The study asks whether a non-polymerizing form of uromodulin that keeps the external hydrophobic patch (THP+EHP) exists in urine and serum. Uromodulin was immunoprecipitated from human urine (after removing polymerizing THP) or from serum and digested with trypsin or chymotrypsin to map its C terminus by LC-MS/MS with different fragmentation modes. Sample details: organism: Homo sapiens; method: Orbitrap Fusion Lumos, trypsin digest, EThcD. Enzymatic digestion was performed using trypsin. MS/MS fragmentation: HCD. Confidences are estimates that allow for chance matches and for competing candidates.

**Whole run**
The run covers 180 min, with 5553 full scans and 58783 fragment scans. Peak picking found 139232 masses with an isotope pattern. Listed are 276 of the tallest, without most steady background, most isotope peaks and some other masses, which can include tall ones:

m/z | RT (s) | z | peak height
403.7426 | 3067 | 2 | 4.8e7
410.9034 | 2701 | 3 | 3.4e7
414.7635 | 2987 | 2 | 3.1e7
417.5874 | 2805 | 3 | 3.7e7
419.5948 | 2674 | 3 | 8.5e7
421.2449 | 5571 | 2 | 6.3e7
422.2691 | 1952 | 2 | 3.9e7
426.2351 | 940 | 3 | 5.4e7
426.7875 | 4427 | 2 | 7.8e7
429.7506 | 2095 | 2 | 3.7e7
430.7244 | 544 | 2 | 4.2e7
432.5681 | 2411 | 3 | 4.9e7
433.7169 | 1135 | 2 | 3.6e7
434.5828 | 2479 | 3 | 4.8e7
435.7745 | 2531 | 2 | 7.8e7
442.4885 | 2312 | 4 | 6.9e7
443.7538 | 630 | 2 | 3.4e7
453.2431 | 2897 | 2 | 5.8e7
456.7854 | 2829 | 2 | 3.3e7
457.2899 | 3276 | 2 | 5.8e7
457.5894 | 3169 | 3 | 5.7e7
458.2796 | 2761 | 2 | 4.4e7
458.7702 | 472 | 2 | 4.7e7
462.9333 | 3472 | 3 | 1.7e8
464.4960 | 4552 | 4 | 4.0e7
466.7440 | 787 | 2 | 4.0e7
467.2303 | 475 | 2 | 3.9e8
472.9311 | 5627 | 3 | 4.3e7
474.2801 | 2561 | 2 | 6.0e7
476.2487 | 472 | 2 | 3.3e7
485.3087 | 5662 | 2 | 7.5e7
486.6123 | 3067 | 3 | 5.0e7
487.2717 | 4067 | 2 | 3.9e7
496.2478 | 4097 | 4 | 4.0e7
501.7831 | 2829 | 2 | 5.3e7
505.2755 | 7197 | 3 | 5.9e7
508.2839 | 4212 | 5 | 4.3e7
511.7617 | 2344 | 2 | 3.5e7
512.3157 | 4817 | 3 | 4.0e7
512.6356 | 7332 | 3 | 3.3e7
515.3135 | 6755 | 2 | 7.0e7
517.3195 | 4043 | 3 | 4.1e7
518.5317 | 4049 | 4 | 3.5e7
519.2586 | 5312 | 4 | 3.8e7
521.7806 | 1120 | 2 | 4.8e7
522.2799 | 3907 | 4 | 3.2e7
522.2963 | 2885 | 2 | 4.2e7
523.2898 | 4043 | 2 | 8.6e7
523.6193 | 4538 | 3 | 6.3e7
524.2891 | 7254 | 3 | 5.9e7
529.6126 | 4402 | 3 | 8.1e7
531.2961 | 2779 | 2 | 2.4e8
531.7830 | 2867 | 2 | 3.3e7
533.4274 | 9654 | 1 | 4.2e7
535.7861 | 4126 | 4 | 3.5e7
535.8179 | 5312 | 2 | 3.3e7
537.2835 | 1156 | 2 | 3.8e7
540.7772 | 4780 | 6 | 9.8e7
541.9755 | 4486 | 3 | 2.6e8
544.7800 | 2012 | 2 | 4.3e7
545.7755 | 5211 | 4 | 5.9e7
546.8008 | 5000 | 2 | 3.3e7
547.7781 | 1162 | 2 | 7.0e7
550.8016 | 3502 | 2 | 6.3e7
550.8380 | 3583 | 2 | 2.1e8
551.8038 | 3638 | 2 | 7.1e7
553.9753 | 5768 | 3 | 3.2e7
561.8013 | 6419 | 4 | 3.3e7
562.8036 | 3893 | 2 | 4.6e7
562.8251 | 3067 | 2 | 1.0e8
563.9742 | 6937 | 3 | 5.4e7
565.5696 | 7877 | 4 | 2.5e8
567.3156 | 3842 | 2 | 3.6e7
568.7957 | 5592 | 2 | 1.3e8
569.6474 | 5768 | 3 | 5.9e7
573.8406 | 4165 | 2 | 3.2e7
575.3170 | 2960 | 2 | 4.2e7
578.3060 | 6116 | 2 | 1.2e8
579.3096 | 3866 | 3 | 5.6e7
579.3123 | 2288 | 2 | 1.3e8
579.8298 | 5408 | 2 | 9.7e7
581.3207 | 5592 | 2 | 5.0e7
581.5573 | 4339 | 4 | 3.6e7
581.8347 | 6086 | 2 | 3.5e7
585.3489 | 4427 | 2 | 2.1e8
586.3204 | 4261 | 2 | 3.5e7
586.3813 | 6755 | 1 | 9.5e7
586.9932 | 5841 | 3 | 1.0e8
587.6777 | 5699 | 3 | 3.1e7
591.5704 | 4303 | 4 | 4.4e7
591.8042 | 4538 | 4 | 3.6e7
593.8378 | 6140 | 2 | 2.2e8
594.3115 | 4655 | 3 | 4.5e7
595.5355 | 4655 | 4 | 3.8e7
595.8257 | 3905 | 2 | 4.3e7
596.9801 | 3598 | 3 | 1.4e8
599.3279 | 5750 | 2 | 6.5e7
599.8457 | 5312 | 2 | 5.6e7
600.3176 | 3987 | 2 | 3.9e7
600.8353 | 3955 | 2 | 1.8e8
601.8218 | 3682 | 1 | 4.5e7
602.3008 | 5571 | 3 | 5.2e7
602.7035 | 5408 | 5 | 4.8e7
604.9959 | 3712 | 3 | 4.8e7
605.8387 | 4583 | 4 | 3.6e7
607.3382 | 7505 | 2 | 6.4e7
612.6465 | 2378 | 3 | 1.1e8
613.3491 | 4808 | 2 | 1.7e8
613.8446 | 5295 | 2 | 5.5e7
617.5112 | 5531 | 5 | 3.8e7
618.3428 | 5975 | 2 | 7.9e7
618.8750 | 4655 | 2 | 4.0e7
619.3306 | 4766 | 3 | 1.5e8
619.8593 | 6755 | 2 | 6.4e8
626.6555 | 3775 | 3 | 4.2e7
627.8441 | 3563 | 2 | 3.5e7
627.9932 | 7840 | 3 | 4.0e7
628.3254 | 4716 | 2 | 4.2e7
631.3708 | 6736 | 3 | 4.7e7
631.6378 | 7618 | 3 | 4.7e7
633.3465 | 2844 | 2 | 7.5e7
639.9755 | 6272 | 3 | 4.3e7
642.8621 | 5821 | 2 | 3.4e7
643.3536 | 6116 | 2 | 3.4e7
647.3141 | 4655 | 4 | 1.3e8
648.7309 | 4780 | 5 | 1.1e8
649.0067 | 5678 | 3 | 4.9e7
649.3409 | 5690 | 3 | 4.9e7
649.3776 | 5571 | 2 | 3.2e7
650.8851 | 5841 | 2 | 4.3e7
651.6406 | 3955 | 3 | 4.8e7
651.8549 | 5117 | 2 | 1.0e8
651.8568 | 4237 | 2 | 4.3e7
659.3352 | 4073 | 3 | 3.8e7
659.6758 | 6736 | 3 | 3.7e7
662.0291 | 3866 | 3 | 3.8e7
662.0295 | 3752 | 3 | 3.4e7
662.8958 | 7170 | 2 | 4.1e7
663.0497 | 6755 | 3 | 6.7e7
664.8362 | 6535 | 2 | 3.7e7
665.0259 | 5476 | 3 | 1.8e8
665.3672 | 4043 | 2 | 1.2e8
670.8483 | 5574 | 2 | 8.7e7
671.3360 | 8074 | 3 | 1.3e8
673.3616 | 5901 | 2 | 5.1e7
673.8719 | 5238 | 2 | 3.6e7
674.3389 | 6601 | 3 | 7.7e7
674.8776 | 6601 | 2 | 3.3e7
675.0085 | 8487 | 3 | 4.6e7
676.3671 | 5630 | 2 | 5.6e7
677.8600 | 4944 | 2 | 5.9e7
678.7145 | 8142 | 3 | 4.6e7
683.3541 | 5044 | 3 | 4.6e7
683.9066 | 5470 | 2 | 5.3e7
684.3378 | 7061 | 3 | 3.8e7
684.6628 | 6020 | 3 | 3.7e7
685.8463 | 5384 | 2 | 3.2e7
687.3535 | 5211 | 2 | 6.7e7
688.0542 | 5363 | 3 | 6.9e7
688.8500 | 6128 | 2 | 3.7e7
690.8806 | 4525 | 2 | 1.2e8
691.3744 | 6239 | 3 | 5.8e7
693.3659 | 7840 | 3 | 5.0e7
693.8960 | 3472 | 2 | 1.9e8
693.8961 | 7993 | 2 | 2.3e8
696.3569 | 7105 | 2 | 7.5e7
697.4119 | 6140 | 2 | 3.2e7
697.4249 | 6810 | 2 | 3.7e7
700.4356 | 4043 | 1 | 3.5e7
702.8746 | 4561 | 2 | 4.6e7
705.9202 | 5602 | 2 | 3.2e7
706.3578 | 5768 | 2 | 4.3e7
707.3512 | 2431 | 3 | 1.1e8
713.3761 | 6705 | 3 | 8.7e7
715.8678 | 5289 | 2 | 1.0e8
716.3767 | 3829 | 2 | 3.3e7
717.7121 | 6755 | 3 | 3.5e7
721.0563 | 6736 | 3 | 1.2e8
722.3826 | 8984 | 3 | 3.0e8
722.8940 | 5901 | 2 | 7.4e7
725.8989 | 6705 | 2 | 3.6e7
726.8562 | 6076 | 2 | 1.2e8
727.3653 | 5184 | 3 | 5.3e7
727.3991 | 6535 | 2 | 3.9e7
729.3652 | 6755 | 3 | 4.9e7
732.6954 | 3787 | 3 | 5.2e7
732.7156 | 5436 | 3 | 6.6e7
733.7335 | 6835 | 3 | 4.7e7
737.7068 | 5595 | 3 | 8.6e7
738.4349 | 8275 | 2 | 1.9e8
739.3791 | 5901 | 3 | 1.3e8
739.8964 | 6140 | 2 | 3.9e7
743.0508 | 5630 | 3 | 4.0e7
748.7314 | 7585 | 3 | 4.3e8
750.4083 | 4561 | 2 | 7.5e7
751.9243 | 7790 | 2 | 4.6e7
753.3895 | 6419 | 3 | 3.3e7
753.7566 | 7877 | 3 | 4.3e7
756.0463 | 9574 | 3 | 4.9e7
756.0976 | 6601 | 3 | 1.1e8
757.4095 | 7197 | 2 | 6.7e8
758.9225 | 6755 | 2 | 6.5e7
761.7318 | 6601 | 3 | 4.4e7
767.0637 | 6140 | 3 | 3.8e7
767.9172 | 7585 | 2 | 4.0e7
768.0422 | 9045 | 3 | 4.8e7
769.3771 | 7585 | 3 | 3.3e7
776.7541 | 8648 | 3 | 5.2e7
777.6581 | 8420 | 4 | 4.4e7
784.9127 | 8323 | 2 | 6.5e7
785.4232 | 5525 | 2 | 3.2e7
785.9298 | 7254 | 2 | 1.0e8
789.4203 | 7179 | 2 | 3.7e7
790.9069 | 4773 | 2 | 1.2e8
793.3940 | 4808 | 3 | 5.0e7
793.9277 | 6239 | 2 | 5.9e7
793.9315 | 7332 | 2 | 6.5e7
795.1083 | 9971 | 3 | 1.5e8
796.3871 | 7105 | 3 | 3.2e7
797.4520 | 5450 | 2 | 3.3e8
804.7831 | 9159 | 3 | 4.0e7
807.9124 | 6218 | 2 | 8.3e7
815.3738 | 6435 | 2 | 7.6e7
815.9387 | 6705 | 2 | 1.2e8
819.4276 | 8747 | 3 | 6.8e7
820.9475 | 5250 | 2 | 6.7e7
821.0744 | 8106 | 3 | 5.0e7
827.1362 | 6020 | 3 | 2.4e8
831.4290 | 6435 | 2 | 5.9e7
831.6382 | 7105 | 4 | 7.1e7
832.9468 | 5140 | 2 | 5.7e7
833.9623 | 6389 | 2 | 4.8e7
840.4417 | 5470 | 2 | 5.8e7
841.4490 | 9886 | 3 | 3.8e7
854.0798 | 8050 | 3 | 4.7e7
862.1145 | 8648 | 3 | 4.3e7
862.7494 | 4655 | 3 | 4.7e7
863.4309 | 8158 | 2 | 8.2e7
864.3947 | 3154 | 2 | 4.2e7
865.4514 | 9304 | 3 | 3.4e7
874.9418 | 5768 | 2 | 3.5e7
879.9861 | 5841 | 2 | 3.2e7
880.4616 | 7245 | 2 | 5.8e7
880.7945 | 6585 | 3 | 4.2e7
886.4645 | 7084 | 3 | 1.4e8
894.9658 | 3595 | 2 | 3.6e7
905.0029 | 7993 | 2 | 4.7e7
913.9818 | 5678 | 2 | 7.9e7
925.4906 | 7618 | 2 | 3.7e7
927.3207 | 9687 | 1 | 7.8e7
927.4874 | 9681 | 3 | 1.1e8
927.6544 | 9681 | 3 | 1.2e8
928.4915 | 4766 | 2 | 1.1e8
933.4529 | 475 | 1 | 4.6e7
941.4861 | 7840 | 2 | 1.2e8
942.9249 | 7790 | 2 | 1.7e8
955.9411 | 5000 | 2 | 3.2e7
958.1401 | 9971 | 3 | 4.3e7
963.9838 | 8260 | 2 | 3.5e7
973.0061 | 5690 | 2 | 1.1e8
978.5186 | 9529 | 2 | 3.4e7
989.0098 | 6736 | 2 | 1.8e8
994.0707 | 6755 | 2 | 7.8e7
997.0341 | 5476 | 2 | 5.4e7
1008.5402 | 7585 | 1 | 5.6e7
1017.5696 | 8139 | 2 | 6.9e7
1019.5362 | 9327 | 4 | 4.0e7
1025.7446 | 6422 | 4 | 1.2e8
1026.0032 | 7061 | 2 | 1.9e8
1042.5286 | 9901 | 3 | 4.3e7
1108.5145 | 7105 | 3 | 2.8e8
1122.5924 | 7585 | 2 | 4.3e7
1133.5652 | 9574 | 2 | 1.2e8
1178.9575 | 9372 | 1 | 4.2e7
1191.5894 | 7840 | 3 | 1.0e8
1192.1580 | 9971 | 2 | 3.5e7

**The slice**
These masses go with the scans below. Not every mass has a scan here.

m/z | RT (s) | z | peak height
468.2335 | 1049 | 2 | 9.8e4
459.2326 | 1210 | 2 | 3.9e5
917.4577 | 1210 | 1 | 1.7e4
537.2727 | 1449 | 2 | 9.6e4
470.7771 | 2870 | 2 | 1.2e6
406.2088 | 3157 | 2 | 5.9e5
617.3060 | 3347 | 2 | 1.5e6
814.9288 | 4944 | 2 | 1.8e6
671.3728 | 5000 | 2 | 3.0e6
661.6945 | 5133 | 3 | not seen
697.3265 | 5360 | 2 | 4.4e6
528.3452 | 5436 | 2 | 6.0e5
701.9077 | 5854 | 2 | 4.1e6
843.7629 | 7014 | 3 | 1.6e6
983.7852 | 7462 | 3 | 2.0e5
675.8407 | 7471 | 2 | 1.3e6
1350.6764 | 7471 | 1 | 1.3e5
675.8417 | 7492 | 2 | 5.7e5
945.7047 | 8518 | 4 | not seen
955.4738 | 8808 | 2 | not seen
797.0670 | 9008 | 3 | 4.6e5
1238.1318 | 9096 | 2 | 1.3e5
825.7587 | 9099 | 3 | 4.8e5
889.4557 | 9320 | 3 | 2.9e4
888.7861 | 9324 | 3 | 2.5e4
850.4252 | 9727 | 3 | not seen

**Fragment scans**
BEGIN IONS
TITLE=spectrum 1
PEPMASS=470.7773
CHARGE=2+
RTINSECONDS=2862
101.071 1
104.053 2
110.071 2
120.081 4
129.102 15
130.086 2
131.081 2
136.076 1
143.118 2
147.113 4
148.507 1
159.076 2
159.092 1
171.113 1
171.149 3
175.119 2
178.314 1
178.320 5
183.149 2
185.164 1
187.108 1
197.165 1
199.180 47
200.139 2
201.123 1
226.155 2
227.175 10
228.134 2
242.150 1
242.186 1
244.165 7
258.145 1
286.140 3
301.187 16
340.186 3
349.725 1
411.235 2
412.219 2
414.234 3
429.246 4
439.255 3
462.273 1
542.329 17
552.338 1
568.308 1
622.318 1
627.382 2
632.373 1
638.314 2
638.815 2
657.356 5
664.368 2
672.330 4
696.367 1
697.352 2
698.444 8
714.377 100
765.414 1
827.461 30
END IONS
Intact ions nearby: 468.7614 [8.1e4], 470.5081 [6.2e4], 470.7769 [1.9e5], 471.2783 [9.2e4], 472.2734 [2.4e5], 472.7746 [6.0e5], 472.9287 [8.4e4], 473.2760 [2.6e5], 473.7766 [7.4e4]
Marked peaks: Q immonium 101.071; y1-H2O 129.102; y1-NH3 130.086; int. LG-CO 143.118; y1 147.113; int. LG 171.113; a2 199.180; y2-H2O 226.155; b2 227.175; int. LQ 242.150; y2 244.165; int. LGD 286.140; y3 301.187; y4-H2O 411.235; y4-NH3 412.219; y8^2+ 414.234; y4 429.246; y5 542.329; y6 657.356; y7-H2O 696.367; y7-NH3 697.352; y7 714.377; y8 827.461
Candidate: LLGDLQGPK (very high, 99%)

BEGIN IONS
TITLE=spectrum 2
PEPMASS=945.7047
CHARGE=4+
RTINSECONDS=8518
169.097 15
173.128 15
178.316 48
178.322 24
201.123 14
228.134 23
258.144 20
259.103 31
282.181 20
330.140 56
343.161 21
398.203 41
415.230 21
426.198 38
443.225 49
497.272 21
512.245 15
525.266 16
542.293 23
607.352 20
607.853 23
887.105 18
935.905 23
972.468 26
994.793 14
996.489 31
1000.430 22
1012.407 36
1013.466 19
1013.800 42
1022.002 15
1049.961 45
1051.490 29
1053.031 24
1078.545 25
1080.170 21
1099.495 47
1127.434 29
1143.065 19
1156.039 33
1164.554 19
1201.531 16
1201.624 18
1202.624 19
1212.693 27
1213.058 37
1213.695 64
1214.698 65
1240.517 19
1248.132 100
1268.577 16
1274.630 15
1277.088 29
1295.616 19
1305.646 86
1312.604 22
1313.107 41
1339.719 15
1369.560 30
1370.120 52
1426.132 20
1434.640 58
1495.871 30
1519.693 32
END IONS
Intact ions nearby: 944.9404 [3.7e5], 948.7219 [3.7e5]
Marked peaks: int. SL-CO 173.128; int. SL 201.123; int. NL 228.134; int. SLG 258.144; b3 259.103; b4 330.140; a5 415.230; b5-NH3 426.198; b5 443.225; b6-NH3 525.266; b6 542.293; y15^2+ 935.905; y16^2+ 1000.430; y7 1012.407; y26^3+ 1013.466; y26^3+ isotope 1013.800; y17^2+ 1049.961; y28^3+ 1080.170; y18^2+ 1099.495; y8 1127.434; y19^2+ 1156.039; y20^2+ 1213.058; y9 1240.517; y21-NH3^2+ 1268.577; y21^2+ 1277.088; y22^2+ 1312.604; y22^2+ isotope 1313.107; y10 1369.560; y23^2+ 1370.120; y24-NH3^2+ 1426.132; y24^2+ 1434.640; y26^2+ 1519.693
Candidate: SGNALVSLGLEDAQNLVVEHGGHIEIDC(cam)QFC(cam)NQR (very high, 99%)

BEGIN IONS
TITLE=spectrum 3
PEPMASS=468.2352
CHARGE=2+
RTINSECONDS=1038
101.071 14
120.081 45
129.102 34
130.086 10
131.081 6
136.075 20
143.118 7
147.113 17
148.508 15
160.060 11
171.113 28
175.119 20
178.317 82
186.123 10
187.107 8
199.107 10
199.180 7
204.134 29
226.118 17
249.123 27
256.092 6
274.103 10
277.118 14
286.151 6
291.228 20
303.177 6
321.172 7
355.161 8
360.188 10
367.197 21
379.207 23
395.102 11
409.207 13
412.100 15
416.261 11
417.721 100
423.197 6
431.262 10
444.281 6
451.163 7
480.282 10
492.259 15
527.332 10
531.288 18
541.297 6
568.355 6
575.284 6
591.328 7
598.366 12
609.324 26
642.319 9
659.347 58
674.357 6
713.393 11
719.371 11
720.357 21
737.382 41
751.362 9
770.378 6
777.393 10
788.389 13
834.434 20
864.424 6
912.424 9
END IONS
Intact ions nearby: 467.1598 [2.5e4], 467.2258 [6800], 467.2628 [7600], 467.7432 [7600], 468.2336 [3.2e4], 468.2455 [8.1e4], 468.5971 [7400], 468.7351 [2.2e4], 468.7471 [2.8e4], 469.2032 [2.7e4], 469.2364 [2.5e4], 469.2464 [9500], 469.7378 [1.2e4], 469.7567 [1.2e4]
Marked peaks: Q immonium 101.071; F immonium 120.081; y1 175.119; a2 249.123; b2 277.118; y2-NH3 286.151; y2 303.177; y5-H2O^2+ 321.172; y3 416.261; y4 531.288; y5-NH3 642.319; y5 659.347; y6-H2O 770.378; y6 788.389
Candidate: FEQDIQR (high, 95%)
Likely interfering peptide: TPQELYGK, charge 2, m/z 468.25; its peaks: y1 147.113; b2 199.107; y2 204.134; y3 367.197; y4 480.282; y5 609.324; y6 737.382; y7 834.434

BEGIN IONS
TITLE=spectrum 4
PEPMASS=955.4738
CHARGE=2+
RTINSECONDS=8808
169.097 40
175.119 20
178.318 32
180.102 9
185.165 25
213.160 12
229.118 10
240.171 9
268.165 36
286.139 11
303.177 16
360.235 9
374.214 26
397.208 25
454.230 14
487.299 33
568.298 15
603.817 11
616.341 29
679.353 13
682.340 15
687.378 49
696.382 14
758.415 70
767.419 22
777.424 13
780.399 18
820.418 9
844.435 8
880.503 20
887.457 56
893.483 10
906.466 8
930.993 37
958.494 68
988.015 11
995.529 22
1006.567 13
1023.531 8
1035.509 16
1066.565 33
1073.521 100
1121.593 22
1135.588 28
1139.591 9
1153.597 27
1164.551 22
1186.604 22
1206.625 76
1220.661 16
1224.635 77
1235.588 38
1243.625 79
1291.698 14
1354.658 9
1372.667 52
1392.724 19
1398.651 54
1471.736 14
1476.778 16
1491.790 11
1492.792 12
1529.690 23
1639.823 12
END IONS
Marked peaks: y1 175.119; a3 240.171; b3 268.165; y7 777.424; y8 906.466; y9 1035.509; y10 1164.551; y11 1235.588; y12 1398.651; y13 1529.690
Candidate: LGPLMYAEEEGEVFLGR (high, 90%)

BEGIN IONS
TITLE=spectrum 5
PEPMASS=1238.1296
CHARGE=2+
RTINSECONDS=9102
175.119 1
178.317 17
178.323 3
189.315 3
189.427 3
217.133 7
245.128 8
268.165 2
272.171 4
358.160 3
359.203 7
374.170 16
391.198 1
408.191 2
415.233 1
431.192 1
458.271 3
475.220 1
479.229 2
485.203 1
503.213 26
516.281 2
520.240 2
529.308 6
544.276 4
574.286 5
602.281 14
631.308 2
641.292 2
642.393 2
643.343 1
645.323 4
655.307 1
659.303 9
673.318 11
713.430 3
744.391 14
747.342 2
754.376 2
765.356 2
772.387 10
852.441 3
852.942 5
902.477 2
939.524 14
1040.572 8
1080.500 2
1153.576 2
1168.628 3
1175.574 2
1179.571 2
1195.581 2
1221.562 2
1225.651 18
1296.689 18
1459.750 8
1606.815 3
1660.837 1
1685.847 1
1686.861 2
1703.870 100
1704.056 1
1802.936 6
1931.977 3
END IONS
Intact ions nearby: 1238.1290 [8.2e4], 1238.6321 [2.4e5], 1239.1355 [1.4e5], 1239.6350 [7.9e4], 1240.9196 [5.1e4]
Marked peaks: y1 175.119; int. PF-CO 217.133; int. PF 245.128; b3 268.165; y2 272.171; int. EEV 358.160; y3 359.203; int. PFE 374.170; int. PFY 408.191; b4 415.233; y4 458.271; int. PFYA 479.229; int. PFEE 503.213; a5 516.281; y5 529.308; b5 544.276; int. PFEEV 602.281; y6 642.393; a6 645.323; b6-H2O 655.307; b6 673.318; y7 713.430; a7 744.391; b7-H2O 754.376; b7 772.387; y16^2+ 852.441; y16^2+ isotope 852.942; y9 939.524; y10 1040.572; y11 1168.628; b10 1179.571; y12 1225.651; y13 1296.689; y14 1459.750; y15 1606.815; y16-H2O 1685.847; y16-H2O isotope 1686.861; y16 1703.870; y17 1802.936; y18 1931.977
Candidate: GLPFEEVPFYAGQTPEALAVSPR (very high, 99%)

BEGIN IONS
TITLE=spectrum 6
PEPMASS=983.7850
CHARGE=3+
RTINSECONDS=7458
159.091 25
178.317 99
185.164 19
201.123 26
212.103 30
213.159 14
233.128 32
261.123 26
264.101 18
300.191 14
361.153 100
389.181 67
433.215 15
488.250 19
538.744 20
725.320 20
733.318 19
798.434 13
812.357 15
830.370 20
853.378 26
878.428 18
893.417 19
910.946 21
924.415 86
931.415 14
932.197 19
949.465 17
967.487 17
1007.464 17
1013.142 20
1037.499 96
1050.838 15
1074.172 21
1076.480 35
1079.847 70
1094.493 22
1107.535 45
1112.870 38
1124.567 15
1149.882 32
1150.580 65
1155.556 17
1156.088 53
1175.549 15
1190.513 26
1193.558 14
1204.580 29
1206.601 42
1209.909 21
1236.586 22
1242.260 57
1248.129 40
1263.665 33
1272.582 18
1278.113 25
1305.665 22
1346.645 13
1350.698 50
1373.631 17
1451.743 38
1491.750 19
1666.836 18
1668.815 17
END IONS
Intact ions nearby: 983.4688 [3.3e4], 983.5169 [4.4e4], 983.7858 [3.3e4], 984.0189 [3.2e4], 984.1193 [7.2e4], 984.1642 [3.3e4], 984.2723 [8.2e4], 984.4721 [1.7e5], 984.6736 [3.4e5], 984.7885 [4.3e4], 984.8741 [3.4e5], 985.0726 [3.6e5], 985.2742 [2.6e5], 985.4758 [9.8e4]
Marked peaks: W immonium 159.091; y2 264.101; y3 361.153; b6 733.318; b7-H2O 812.357; b7 830.370; y12 1190.513; b11 1272.582; y24-H2O^2+ 1278.113; b12 1373.631
Candidate: TC(cam)DIKDPSQNITWVTPEGAGGPTYPNM (high, 90%)

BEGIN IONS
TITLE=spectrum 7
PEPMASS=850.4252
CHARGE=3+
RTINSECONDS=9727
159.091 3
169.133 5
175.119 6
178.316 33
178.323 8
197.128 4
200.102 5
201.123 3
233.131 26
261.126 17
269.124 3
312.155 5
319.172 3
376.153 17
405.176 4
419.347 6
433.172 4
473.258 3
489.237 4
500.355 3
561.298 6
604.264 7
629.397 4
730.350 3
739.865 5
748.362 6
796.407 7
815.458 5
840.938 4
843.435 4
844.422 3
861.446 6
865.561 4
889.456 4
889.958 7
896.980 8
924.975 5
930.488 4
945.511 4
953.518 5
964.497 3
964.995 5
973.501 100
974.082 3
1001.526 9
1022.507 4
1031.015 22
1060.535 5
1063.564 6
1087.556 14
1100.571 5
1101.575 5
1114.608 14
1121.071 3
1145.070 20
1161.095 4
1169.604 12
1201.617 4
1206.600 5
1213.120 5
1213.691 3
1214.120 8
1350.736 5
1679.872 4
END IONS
Marked peaks: y1 175.119; b2-CH4SO 197.128; a2 233.131; b2 261.126; b3-CH4SO 312.155; y3 319.172; b3 376.153; y8^2+ 473.258; b4 489.237; y5 561.298; b5 604.264; y13^2+ 739.865; y14^2+ 796.407; parent-H2O^3+ 844.422; y16^2+ 889.456; y16^2+ isotope 889.958; y17^2+ 924.975; y8 945.511; y18-H2O^2+ 964.497; y18-NH3^2+ 964.995; y18^2+ 973.501; y19-NH3^2+ 1022.507; y19^2+ 1031.015; y9 1060.535; y20^2+ 1087.556; y21^2+ 1145.070; y22^2+ 1201.617
Candidate: M(ox)LDLDPASVLFVGDDLRDIESGR (very high, 99%)

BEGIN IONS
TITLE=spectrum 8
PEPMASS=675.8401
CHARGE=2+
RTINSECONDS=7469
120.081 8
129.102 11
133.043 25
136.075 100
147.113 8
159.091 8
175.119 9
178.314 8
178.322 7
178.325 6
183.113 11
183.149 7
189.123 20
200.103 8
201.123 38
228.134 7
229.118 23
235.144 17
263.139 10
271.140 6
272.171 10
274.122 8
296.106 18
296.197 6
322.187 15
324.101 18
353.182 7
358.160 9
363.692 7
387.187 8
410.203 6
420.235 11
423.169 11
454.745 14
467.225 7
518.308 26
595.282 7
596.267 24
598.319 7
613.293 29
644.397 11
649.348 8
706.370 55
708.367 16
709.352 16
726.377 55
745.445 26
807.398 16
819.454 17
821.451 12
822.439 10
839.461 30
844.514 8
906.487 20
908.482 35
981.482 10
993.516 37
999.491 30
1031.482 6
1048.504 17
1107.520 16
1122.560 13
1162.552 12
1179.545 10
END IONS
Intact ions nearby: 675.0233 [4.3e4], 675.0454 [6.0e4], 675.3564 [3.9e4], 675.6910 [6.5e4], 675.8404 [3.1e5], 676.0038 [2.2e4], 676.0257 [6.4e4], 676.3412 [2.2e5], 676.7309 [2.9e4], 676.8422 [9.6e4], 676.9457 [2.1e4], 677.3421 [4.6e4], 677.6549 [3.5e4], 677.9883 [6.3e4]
Marked peaks: F immonium 120.081; y1 175.119; a2 201.123; b2 229.118; y2 322.187; b3 358.160; y4 518.308; y5 649.348; y6 706.370; y7 819.454; y8 906.487; y9 993.516; y10 1122.560
Candidate: DLESSLGMPVFR (very high, 99%)

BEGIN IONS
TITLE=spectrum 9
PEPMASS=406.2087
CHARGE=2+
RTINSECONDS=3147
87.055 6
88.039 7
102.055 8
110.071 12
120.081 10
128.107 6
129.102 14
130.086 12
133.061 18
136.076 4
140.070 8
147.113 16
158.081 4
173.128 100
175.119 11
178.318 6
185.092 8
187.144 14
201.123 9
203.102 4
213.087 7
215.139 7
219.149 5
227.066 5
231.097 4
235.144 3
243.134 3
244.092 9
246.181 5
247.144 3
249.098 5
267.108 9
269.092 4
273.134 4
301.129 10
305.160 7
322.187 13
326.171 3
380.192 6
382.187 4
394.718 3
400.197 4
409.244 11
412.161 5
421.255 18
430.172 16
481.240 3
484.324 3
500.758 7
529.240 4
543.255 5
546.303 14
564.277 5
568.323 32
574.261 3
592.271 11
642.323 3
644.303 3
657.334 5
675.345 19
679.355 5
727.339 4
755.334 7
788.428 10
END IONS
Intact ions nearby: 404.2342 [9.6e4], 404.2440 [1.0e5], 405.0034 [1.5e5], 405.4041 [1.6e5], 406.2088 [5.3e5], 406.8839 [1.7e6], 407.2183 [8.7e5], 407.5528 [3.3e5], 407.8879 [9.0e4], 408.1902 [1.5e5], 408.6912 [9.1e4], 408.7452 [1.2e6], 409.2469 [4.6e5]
Marked peaks: no ion series assigned
Candidate: none found

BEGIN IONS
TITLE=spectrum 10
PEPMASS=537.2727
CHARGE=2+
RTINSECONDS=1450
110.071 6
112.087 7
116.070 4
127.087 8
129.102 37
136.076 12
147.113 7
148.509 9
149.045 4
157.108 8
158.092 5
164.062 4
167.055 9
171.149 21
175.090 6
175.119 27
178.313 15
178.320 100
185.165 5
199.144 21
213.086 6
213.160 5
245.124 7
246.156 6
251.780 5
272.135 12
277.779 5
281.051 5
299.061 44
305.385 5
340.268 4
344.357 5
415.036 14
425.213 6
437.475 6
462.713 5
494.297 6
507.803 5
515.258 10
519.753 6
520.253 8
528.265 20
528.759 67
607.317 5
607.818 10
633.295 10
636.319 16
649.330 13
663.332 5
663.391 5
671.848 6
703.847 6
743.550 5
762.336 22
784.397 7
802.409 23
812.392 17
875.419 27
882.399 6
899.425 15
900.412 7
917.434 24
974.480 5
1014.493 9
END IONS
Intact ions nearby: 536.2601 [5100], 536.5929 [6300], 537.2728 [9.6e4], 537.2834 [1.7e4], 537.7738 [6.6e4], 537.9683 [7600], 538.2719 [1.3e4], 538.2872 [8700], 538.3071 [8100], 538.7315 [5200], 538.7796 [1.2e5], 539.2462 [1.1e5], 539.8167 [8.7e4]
Marked peaks: R-NH3 immonium 112.087; Y immonium 136.076; y1-H2O 157.108; y1-NH3 158.092; y1 175.119; y2-NH3 245.124; b2 272.135; y3 425.213; parent-H2O^2+ 528.265; parent-NH3^2+ 528.759; b5 649.330; y6-H2O 784.397; y6 802.409; b6 812.392; b7-NH3 882.399; b7 899.425; y7-NH3 900.412; y7 917.434
Candidate: RDYLTYSR (very high, 98%)

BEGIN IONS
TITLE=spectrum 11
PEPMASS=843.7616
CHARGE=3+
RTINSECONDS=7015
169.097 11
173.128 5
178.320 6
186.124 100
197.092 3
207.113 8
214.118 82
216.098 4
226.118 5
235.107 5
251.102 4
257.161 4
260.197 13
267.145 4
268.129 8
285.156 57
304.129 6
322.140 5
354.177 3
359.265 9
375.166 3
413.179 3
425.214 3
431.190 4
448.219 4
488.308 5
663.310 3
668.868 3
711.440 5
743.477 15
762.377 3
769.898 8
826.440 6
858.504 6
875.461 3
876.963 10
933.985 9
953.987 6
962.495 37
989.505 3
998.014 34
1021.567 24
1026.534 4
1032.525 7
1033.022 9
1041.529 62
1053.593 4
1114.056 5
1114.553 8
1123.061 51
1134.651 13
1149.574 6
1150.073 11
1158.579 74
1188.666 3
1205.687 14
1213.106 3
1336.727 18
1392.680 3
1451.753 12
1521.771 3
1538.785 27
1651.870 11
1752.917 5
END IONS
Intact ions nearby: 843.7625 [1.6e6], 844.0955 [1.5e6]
Marked peaks: a2 186.124; b2-NH3 197.092; int. AY-CO 207.113; b2 214.118; int. NT 216.098; int. AY 235.107; int. YS 251.102; a3 257.161; y2 260.197; b3-H2O 267.145; b3-NH3 268.129; b3 285.156; int. AYS-H2O 304.129; int. AYS 322.140; y3 359.265; b4-NH3 431.190; b4 448.219; y4 488.308; b7 663.310; y11^2+ 668.868; y6 743.477; y13^2+ 769.898; y14^2+ 826.440; y7 858.504; y15^2+ 876.963; y16^2+ 933.985; y17-NH3^2+ 953.987; y17^2+ 962.495; y18-NH3^2+ 989.505; y18^2+ 998.014; y8 1021.567; y19-H2O^2+ 1032.525; y19-NH3^2+ 1033.022; y19^2+ 1041.529; y20-H2O^2+ 1114.056; y20-NH3^2+ 1114.553; y20^2+ 1123.061; y9 1134.651; y21-H2O^2+ 1149.574; y21-NH3^2+ 1150.073; y21^2+ 1158.579; y10-NH3 1188.666; y10 1205.687; y11 1336.727; y12 1451.753; y13-NH3 1521.771; y13 1538.785; y14 1651.870; y15 1752.917
Candidate: NVAYSAGNTLSDMAIYDRVEVLK (very high, 99%)

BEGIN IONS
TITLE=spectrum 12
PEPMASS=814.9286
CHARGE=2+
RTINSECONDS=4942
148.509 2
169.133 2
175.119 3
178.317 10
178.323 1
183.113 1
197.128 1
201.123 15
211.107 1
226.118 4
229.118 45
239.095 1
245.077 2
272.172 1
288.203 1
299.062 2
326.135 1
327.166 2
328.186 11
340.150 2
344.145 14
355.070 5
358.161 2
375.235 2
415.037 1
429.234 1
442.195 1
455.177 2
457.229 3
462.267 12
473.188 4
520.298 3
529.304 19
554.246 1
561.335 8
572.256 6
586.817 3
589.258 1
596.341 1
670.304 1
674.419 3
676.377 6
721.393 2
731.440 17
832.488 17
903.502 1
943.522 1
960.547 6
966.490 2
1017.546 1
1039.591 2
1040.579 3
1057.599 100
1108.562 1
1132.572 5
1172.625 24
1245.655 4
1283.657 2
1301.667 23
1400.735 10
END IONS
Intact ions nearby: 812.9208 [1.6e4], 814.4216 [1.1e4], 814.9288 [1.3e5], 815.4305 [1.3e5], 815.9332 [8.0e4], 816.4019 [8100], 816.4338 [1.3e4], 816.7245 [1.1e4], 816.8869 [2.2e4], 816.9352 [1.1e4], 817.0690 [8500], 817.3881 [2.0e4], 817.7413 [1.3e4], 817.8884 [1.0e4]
Marked peaks: y1 175.119; a2 201.123; b2-H2O 211.107; int. PQ 226.118; b2 229.118; int. ED 245.077; y2 288.203; int. VED-H2O 326.135; int. PQT 327.166; b3 328.186; int. EVE-H2O 340.150; int. VED 344.145; int. EVE 358.161; y3 375.235; a4 429.234; int. DPQT 442.195; b4 457.229; y4 462.267; int. EVED 473.188; y10-H2O^2+ 520.298; y10^2+ 529.304; b5-H2O 554.246; y5 561.335; b5 572.256; y11^2+ 586.817; int. PQTGLV 596.341; y6 674.419; y7 731.440; y8 832.488; y9-NH3 943.522; y9 960.547; y10-H2O 1039.591; y10-NH3 1040.579; y10 1057.599; y11 1172.625; y12-H2O 1283.657; y12 1301.667; y13 1400.735
Candidate: VEVEDPQTGLVSSLR (very high, 99%)

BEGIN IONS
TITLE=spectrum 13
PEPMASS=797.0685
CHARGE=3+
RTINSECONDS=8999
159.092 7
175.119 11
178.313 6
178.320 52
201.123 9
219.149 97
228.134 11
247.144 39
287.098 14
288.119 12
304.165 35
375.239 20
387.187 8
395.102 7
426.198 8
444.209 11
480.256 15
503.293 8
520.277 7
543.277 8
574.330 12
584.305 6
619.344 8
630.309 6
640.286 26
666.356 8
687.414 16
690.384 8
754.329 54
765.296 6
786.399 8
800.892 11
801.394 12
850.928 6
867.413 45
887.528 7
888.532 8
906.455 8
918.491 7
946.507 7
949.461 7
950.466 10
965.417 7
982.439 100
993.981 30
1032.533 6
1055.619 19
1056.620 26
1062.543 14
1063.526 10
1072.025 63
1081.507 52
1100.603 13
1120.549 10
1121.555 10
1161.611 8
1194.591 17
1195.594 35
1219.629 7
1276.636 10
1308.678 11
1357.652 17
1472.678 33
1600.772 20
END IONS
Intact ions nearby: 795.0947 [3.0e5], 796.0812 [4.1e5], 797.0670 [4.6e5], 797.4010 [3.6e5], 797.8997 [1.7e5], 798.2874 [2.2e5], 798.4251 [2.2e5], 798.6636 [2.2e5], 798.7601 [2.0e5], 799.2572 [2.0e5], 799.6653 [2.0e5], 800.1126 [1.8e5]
Marked peaks: y1 175.119; a2 219.149; int. LN 228.134; b2 247.144; int. SEA 288.119; b3 304.165; int. VSEA 387.187; y4 480.256; int. KDYL 520.277; y5 640.286; y6 754.329; y13^2+ 800.892; y13^2+ isotope 801.394; y7 867.413; y16^2+ 950.466; y8-NH3 965.417; y8 982.439; y17^2+ 993.981; b10 1032.533; y19^2+ 1072.025; y9 1081.507; y20^2+ 1121.555; y10 1194.591; b11 1195.594; b12 1308.678; y11 1357.652; y12 1472.678; y13 1600.772
Candidate: FVGVSEAVKDYLVDLNC(cam)GFTR (very high, 99%)
Likely interfering peptide: NGDIVALDGVEM(ox)TPATVLATLNR, charge 3, m/z 796.08; its peaks: b3 287.098; y4 503.293; y5 574.330; y6 687.414; y8 887.528; y10 1055.619

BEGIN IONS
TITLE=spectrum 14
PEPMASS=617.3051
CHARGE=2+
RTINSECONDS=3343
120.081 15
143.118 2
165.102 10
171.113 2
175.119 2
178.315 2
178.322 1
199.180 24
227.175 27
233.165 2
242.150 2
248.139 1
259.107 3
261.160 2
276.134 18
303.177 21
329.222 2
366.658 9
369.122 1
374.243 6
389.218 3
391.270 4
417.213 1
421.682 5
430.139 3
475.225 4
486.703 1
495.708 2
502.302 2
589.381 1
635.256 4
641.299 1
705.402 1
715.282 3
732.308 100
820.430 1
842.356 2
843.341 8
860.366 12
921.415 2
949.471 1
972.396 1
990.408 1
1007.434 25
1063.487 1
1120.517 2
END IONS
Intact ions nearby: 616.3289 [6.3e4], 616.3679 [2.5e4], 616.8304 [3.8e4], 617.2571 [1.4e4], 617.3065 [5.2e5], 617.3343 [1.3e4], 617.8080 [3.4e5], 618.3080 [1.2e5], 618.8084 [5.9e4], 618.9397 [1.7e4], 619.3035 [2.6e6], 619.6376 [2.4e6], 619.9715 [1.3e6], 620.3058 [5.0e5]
Marked peaks: F immonium 120.081; y1 175.119; a2 199.180; b2 227.175; int. LF-CO 233.165; int. FQ-CO 248.139; int. LF 261.160; int. FQ 276.134; y2 303.177; y6^2+ 366.658; b3 374.243; int. LFQ 389.218; y7-H2O^2+ 421.682; int. PC(cam)GD 430.139; y4 475.225; y8-NH3^2+ 495.708; b4 502.302; y5 635.256; y6-NH3 715.282; y6 732.308; y7-H2O 842.356; y7-NH3 843.341; y7 860.366; y8-NH3 990.408; y8 1007.434; y9 1120.517
Candidate: LLFQPC(cam)GDQR (very high, 99%)

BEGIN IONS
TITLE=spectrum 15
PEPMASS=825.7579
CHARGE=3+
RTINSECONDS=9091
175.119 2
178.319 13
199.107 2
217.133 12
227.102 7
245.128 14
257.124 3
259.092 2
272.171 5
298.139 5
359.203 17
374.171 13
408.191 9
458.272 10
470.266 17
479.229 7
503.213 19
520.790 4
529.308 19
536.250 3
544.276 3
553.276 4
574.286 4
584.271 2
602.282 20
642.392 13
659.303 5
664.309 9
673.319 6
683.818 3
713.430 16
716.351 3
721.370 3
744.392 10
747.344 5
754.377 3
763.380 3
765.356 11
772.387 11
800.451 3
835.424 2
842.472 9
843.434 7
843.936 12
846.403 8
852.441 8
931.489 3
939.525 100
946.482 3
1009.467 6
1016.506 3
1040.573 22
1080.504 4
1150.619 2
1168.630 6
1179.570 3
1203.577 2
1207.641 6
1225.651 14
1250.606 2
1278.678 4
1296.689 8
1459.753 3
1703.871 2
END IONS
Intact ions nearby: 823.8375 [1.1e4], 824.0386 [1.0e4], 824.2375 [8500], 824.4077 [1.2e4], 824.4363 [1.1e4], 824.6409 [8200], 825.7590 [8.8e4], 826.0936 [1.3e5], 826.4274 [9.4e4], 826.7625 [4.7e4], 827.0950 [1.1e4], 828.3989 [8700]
The same neutral mass as scan 5, in a different charge state and at about the same time. The peaks in common include that scan's y9, y10, y11, y12, y13, y14, y16 and y16^2+.
Marked peaks: y1 175.119; int. TP 199.107; int. PF-CO 217.133; int. PE 227.102; int. PF 245.128; int. AGQ 257.124; int. EE 259.092; y2 272.171; int. PEA 298.139; y3 359.203; int. PFE 374.171; int. PFY 408.191; y4 458.272; y9^2+ 470.266; int. PFYA 479.229; int. PFEE 503.213; y10^2+ 520.790; y5 529.308; int. PFYAG 536.250; b5 544.276; int. PFEEV 602.282; y6 642.392; int. PFYAGQ 664.309; b6 673.319; y7 713.430; y14-H2O^2+ 721.370; a7 744.392; b7-H2O 754.377; b7 772.387; y8 842.472; y16-H2O^2+ 843.434; y16-H2O^2+ isotope 843.936; y16^2+ 852.441; y9 939.525; b9 1016.506; y10 1040.573; y11-H2O 1150.619; y11 1168.630; b10 1179.570; y12-H2O 1207.641; y12 1225.651; b11 1250.606; y13-H2O 1278.678; y13 1296.689; y14 1459.753; y16 1703.871
Candidate: GLPFEEVPFYAGQTPEALAVSPR (very high, 99%)

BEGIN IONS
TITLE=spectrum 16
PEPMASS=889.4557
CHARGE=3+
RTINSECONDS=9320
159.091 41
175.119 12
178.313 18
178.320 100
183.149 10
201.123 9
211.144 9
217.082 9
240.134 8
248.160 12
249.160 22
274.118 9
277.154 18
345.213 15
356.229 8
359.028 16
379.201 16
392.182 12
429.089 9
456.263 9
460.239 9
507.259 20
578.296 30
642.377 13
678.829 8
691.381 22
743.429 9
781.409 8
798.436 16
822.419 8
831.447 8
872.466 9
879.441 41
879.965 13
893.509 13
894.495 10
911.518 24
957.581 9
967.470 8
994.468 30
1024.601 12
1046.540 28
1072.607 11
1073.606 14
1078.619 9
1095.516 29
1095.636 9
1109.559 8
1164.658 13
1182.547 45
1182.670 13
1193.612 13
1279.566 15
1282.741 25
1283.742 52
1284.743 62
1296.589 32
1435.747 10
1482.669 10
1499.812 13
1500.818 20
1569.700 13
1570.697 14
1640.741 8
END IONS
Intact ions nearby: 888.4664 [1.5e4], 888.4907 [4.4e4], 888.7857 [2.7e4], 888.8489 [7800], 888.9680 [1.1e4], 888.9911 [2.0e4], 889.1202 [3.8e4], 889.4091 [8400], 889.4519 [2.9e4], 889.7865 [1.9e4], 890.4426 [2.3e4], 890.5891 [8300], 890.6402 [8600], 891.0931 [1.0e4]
Marked peaks: W immonium 159.091; int. TD 217.082; b2-NH3 240.134; y2 248.160; int. SW 274.118; b3 356.229; y3 379.201; b8^2+ 456.263; y4 507.259; y5 578.296; y6 691.381; b7-NH3 781.409; b7 798.436; y7 822.419; y8 879.441; b8-H2O 893.509; b8-NH3 894.495; b8 911.518; y9 994.468; b9 1024.601; b10-NH3 1078.619; y10 1095.516; b10 1095.636; b11-H2O 1164.658; y11 1182.547; b11 1182.670; y12-NH3 1279.566; y12 1296.589; y13 1482.669; y14 1569.700; y14 isotope 1570.697; y15 1640.741
Candidate: QKVLAEEILASWNSTDGMLAQMTK with an M+2 precursor (very high, 99%)

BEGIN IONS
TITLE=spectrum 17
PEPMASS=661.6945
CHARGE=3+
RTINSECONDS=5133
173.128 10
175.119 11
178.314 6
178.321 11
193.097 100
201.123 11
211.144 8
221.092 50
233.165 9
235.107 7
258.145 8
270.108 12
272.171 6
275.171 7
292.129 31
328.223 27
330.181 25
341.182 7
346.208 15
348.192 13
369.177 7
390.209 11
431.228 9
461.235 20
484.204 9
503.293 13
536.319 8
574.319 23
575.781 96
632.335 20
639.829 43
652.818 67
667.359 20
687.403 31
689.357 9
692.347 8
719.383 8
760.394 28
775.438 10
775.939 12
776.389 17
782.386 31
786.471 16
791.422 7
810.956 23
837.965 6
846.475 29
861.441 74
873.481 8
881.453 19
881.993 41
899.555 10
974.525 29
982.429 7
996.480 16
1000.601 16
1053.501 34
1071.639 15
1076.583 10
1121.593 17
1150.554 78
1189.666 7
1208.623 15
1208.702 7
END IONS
Marked peaks: a2 193.097; b2 221.092; y2-NH3 258.145; y2 275.171; b3 292.129; y3 346.208; y4 461.235; y10^2+ 536.319; y5 574.319; b13-H2O^2+ 639.829; y6 687.403; y14^2+ 775.438; y14^2+ isotope 775.939; y7 786.471; y15^2+ 810.956; y16-NH3^2+ 837.965; y16^2+ 846.475; y17-NH3^2+ 873.481; y17^2+ 881.993; y8 899.555; y9 1000.601; y10 1071.639; y11 1208.702
Candidate: GYAAANLNHATLVIIDAQK (very high, 99%)

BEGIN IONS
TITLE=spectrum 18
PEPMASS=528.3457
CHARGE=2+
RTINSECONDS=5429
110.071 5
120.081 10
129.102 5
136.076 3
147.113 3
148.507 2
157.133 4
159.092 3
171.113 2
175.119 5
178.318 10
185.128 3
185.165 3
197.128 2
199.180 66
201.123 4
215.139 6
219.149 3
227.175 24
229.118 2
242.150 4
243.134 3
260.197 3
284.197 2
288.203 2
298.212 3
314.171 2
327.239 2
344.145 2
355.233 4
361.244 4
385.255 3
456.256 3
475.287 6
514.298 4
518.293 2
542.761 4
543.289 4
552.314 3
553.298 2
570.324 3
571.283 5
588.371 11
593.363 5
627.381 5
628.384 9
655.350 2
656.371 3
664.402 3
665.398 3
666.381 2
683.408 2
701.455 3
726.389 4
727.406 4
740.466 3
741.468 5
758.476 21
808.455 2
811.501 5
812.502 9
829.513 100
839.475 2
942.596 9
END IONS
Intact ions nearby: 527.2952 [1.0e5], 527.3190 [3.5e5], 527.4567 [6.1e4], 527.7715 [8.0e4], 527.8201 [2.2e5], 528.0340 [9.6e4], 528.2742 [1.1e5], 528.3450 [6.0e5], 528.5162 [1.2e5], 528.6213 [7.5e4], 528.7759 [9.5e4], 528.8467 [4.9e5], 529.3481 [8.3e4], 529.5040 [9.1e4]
Marked peaks: y1-H2O 129.102; y1 147.113; int. IA-CO 157.133; int. GI 171.113; int. IA 185.128; int. TL-H2O 197.128; a2 199.180; int. TL 215.139; b2 227.175; int. IAG 242.150; y2 260.197; int. GIL 284.197; b3 298.212; a4 327.239; b4 355.233; y3 361.244; y4 475.287; y5 588.371; y6 701.455; y7-H2O 740.466; y7 758.476; y8-H2O 811.501; y8 829.513; y9 942.596
Candidate: IIAGILNTLK (very high, 99%)
Likely interfering peptide: ELAILEPLR, charge 2, m/z 527.32; its peaks: y1 175.119; b2 243.134; y2 288.203; b3 314.171; y3 385.255; y4 514.298; y5 627.381

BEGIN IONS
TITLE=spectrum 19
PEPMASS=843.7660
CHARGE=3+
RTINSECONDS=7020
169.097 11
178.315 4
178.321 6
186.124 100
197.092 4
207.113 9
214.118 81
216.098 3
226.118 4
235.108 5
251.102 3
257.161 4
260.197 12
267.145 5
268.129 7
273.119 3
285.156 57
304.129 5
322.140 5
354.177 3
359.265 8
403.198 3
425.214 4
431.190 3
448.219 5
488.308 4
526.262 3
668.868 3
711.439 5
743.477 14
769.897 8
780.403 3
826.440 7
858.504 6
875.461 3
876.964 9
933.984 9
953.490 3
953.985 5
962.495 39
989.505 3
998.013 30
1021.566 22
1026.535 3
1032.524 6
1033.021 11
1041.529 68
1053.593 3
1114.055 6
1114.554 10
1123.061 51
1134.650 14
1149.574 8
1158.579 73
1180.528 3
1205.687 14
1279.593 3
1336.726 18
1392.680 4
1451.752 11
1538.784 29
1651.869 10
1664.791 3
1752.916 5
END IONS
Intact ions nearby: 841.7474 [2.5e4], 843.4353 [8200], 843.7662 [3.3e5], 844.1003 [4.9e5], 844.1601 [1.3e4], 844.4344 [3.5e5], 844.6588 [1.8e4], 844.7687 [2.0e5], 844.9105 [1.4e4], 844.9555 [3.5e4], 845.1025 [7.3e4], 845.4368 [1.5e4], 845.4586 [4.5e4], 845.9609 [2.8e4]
Same precursor as scan 11 and at about the same time. The peaks in common include that scan's y15, y15^2+, y16^2+, y17^2+, y18^2+, y19^2+, y20^2+ and y21^2+.
Marked peaks: a2 186.124; b2-NH3 197.092; int. AY-CO 207.113; b2 214.118; int. NT 216.098; int. AY 235.108; int. YS 251.102; a3 257.161; y2 260.197; b3-H2O 267.145; b3-NH3 268.129; int. GNT 273.119; b3 285.156; int. AYS-H2O 304.129; int. AYS 322.140; y3 359.265; b4-NH3 431.190; b4 448.219; y4 488.308; y11^2+ 668.868; y6 743.477; y13^2+ 769.897; y14^2+ 826.440; y7 858.504; y15^2+ 876.964; y16^2+ 933.984; y17-H2O^2+ 953.490; y17-NH3^2+ 953.985; y17^2+ 962.495; y18-NH3^2+ 989.505; y18^2+ 998.013; y8 1021.566; y19-H2O^2+ 1032.524; y19-NH3^2+ 1033.021; y19^2+ 1041.529; y20-H2O^2+ 1114.055; y20-NH3^2+ 1114.554; y20^2+ 1123.061; y9 1134.650; y21-H2O^2+ 1149.574; y21^2+ 1158.579; y10 1205.687; y11 1336.726; y12 1451.752; y13 1538.784; y14 1651.869; y15 1752.916
Candidate: NVAYSAGNTLSDMAIYDRVEVLK (high, 90%)

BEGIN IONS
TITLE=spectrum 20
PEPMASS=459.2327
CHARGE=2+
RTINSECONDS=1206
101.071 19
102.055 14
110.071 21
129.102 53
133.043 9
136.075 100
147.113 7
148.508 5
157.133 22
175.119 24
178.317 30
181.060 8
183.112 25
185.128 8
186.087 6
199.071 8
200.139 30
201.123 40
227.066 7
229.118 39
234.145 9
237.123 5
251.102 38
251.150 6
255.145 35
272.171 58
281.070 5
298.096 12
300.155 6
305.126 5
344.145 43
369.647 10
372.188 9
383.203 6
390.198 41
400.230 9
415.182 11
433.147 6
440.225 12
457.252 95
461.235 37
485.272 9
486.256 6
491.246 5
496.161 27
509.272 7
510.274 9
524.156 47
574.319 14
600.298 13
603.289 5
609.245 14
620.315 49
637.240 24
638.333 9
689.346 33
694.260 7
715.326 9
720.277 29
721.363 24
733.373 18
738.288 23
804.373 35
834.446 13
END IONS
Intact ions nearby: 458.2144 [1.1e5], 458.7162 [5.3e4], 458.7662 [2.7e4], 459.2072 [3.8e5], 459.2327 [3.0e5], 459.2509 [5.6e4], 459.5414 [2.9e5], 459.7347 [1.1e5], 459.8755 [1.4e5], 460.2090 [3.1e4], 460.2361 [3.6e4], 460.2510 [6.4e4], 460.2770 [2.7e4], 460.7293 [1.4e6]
Marked peaks: a2 201.123; b2 229.118; int. DLA 300.155; b3 344.145; y4-H2O 372.188; y4 390.198; int. DDLA 415.182; y5 461.235; y6 574.319; y7 689.346; y8 804.373
Candidate: LDDLAKGDA (very high, 99%)
Likely interfering peptide: EDC(cam)HLTYGQPR, charge 3, m/z 459.21; its peaks: y1 175.119; y2 272.171; y3 400.230; y4 457.252; y5 620.315; y6 721.363; y7 834.446

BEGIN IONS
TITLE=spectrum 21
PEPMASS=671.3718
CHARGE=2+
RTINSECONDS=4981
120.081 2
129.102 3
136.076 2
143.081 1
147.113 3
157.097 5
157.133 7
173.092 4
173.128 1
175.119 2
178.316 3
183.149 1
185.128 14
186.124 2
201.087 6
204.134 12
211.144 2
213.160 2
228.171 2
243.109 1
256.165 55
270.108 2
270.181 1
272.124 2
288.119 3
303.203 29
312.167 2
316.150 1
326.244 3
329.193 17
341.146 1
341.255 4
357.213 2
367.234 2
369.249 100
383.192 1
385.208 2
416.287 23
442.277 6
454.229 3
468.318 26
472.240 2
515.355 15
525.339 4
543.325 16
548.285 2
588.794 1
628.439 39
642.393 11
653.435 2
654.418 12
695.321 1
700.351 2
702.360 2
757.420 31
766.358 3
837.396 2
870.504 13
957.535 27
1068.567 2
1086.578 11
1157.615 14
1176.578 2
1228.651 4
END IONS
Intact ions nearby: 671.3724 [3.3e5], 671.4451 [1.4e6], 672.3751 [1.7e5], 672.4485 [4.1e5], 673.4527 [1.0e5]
Marked peaks: int. AA 143.081; a2 157.133; y1 175.119; int. LP-CO 183.149; b2 185.128; int. LP 211.144; a3 228.171; b3 256.165; int. AES-H2O 270.108; int. AAE 272.124; int. AES 288.119; y3-NH3 312.167; int. SID 316.150; y3 329.193; a4 357.213; b4 385.208; y4 442.277; b5-H2O 454.229; b5 472.240; y5 543.325; y6 642.393; b7 700.351; y7 757.420; y8 870.504; y9 957.535; y10-H2O 1068.567; y10 1086.578; y11 1157.615; y12 1228.651
Candidate: LAAESIDVTLPGR (very high, 99%)
Likely interfering peptide: AEQNLPIFIHSHDTAGLAAM(ox)C(cam)QLK, charge 4, m/z 671.09; its peaks: y1 147.113; b2 201.087; y4 548.285; y5 695.321; y6 766.358; y7 837.396

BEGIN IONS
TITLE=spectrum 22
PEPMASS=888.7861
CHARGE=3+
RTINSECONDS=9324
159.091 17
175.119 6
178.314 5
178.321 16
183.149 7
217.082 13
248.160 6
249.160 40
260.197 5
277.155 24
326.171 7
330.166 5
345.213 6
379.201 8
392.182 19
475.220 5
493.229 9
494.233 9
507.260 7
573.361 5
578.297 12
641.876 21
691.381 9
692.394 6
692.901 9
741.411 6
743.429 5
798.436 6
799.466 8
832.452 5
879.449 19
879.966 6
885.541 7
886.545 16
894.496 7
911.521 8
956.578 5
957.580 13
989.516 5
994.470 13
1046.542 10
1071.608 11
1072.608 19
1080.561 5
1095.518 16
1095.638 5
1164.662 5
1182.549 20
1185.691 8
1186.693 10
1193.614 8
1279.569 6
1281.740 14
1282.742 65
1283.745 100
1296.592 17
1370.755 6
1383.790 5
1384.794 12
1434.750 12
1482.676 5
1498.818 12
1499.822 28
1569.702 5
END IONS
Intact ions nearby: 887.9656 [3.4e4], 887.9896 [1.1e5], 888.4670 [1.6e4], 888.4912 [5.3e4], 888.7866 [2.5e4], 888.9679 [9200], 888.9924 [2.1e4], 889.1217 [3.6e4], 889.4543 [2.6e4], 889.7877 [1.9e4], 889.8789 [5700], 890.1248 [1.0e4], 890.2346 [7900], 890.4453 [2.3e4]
Marked peaks: W immonium 159.091; y2 248.160; y3 379.201; y4 507.260; y5 578.297; y6 691.381; b7 798.436; y8 879.449; b8-NH3 894.496; b8 911.521; y9 994.470; y10 1095.518; b10 1095.638; b11-H2O 1164.662; y11 1182.549; y12-NH3 1279.569; y12 1296.592; y13 1482.676; y14 1569.702
Candidate: QKVLAEEILASWNSTDGMLAQMTK (very high, 99%)

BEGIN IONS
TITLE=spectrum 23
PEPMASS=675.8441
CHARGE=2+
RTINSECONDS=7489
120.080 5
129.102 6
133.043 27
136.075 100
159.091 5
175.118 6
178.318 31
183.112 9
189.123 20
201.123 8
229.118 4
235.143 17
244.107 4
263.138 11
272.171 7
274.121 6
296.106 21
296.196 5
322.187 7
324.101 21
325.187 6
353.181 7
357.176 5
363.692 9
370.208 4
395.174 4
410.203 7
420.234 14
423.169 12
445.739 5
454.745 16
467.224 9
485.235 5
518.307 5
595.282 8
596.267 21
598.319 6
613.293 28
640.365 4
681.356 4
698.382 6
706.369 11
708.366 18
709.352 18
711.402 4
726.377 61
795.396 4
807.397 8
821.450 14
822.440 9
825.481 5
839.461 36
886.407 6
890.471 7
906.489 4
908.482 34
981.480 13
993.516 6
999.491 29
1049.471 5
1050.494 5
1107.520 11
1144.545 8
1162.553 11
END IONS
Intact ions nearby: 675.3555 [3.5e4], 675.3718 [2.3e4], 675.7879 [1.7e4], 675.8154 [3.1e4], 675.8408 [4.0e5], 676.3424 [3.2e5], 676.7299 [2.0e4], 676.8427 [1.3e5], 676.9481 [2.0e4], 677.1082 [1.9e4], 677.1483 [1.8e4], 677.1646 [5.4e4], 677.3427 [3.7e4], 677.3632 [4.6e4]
The same precursor as scan 8 and at about the same time. The peaks in common include that scan's b2, y1, y2, y4, y6, y8 and y9.
Marked peaks: F immonium 120.080; y1 175.118; a2 201.123; b2 229.118; y2 322.187; y4 518.307; y6 706.369; y8 906.489; y9 993.516
Candidate: DLESSLGMPVFR (high, 90%)

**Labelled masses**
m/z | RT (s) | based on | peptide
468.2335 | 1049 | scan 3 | FEQDIQR
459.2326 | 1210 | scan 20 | LDDLAKGDA
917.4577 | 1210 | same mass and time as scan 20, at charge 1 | LDDLAKGDA
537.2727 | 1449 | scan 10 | RDYLTYSR
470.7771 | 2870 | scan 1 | LLGDLQGPK
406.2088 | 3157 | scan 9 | no label
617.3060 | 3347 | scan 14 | LLFQPC(cam)GDQR
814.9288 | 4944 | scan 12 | VEVEDPQTGLVSSLR
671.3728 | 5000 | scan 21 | LAAESIDVTLPGR
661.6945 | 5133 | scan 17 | GYAAANLNHATLVIIDAQK
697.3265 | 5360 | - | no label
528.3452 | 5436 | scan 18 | IIAGILNTLK
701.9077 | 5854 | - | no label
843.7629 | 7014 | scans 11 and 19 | NVAYSAGNTLSDMAIYDRVEVLK
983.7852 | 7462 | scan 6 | TC(cam)DIKDPSQNITWVTPEGAGGPTYPNM
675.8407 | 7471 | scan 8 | DLESSLGMPVFR
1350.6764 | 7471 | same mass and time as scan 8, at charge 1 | DLESSLGMPVFR
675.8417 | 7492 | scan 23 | DLESSLGMPVFR
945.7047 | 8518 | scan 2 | SGNALVSLGLEDAQNLVVEHGGHIEIDC(cam)QFC(cam)NQR
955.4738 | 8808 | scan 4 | LGPLMYAEEEGEVFLGR
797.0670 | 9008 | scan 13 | FVGVSEAVKDYLVDLNC(cam)GFTR
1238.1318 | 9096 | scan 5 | GLPFEEVPFYAGQTPEALAVSPR
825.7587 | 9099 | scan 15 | GLPFEEVPFYAGQTPEALAVSPR
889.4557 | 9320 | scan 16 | QKVLAEEILASWNSTDGMLAQMTK with an M+2 precursor
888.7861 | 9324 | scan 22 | QKVLAEEILASWNSTDGMLAQMTK
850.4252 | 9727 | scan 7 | M(ox)LDLDPASVLFVGDDLRDIESGR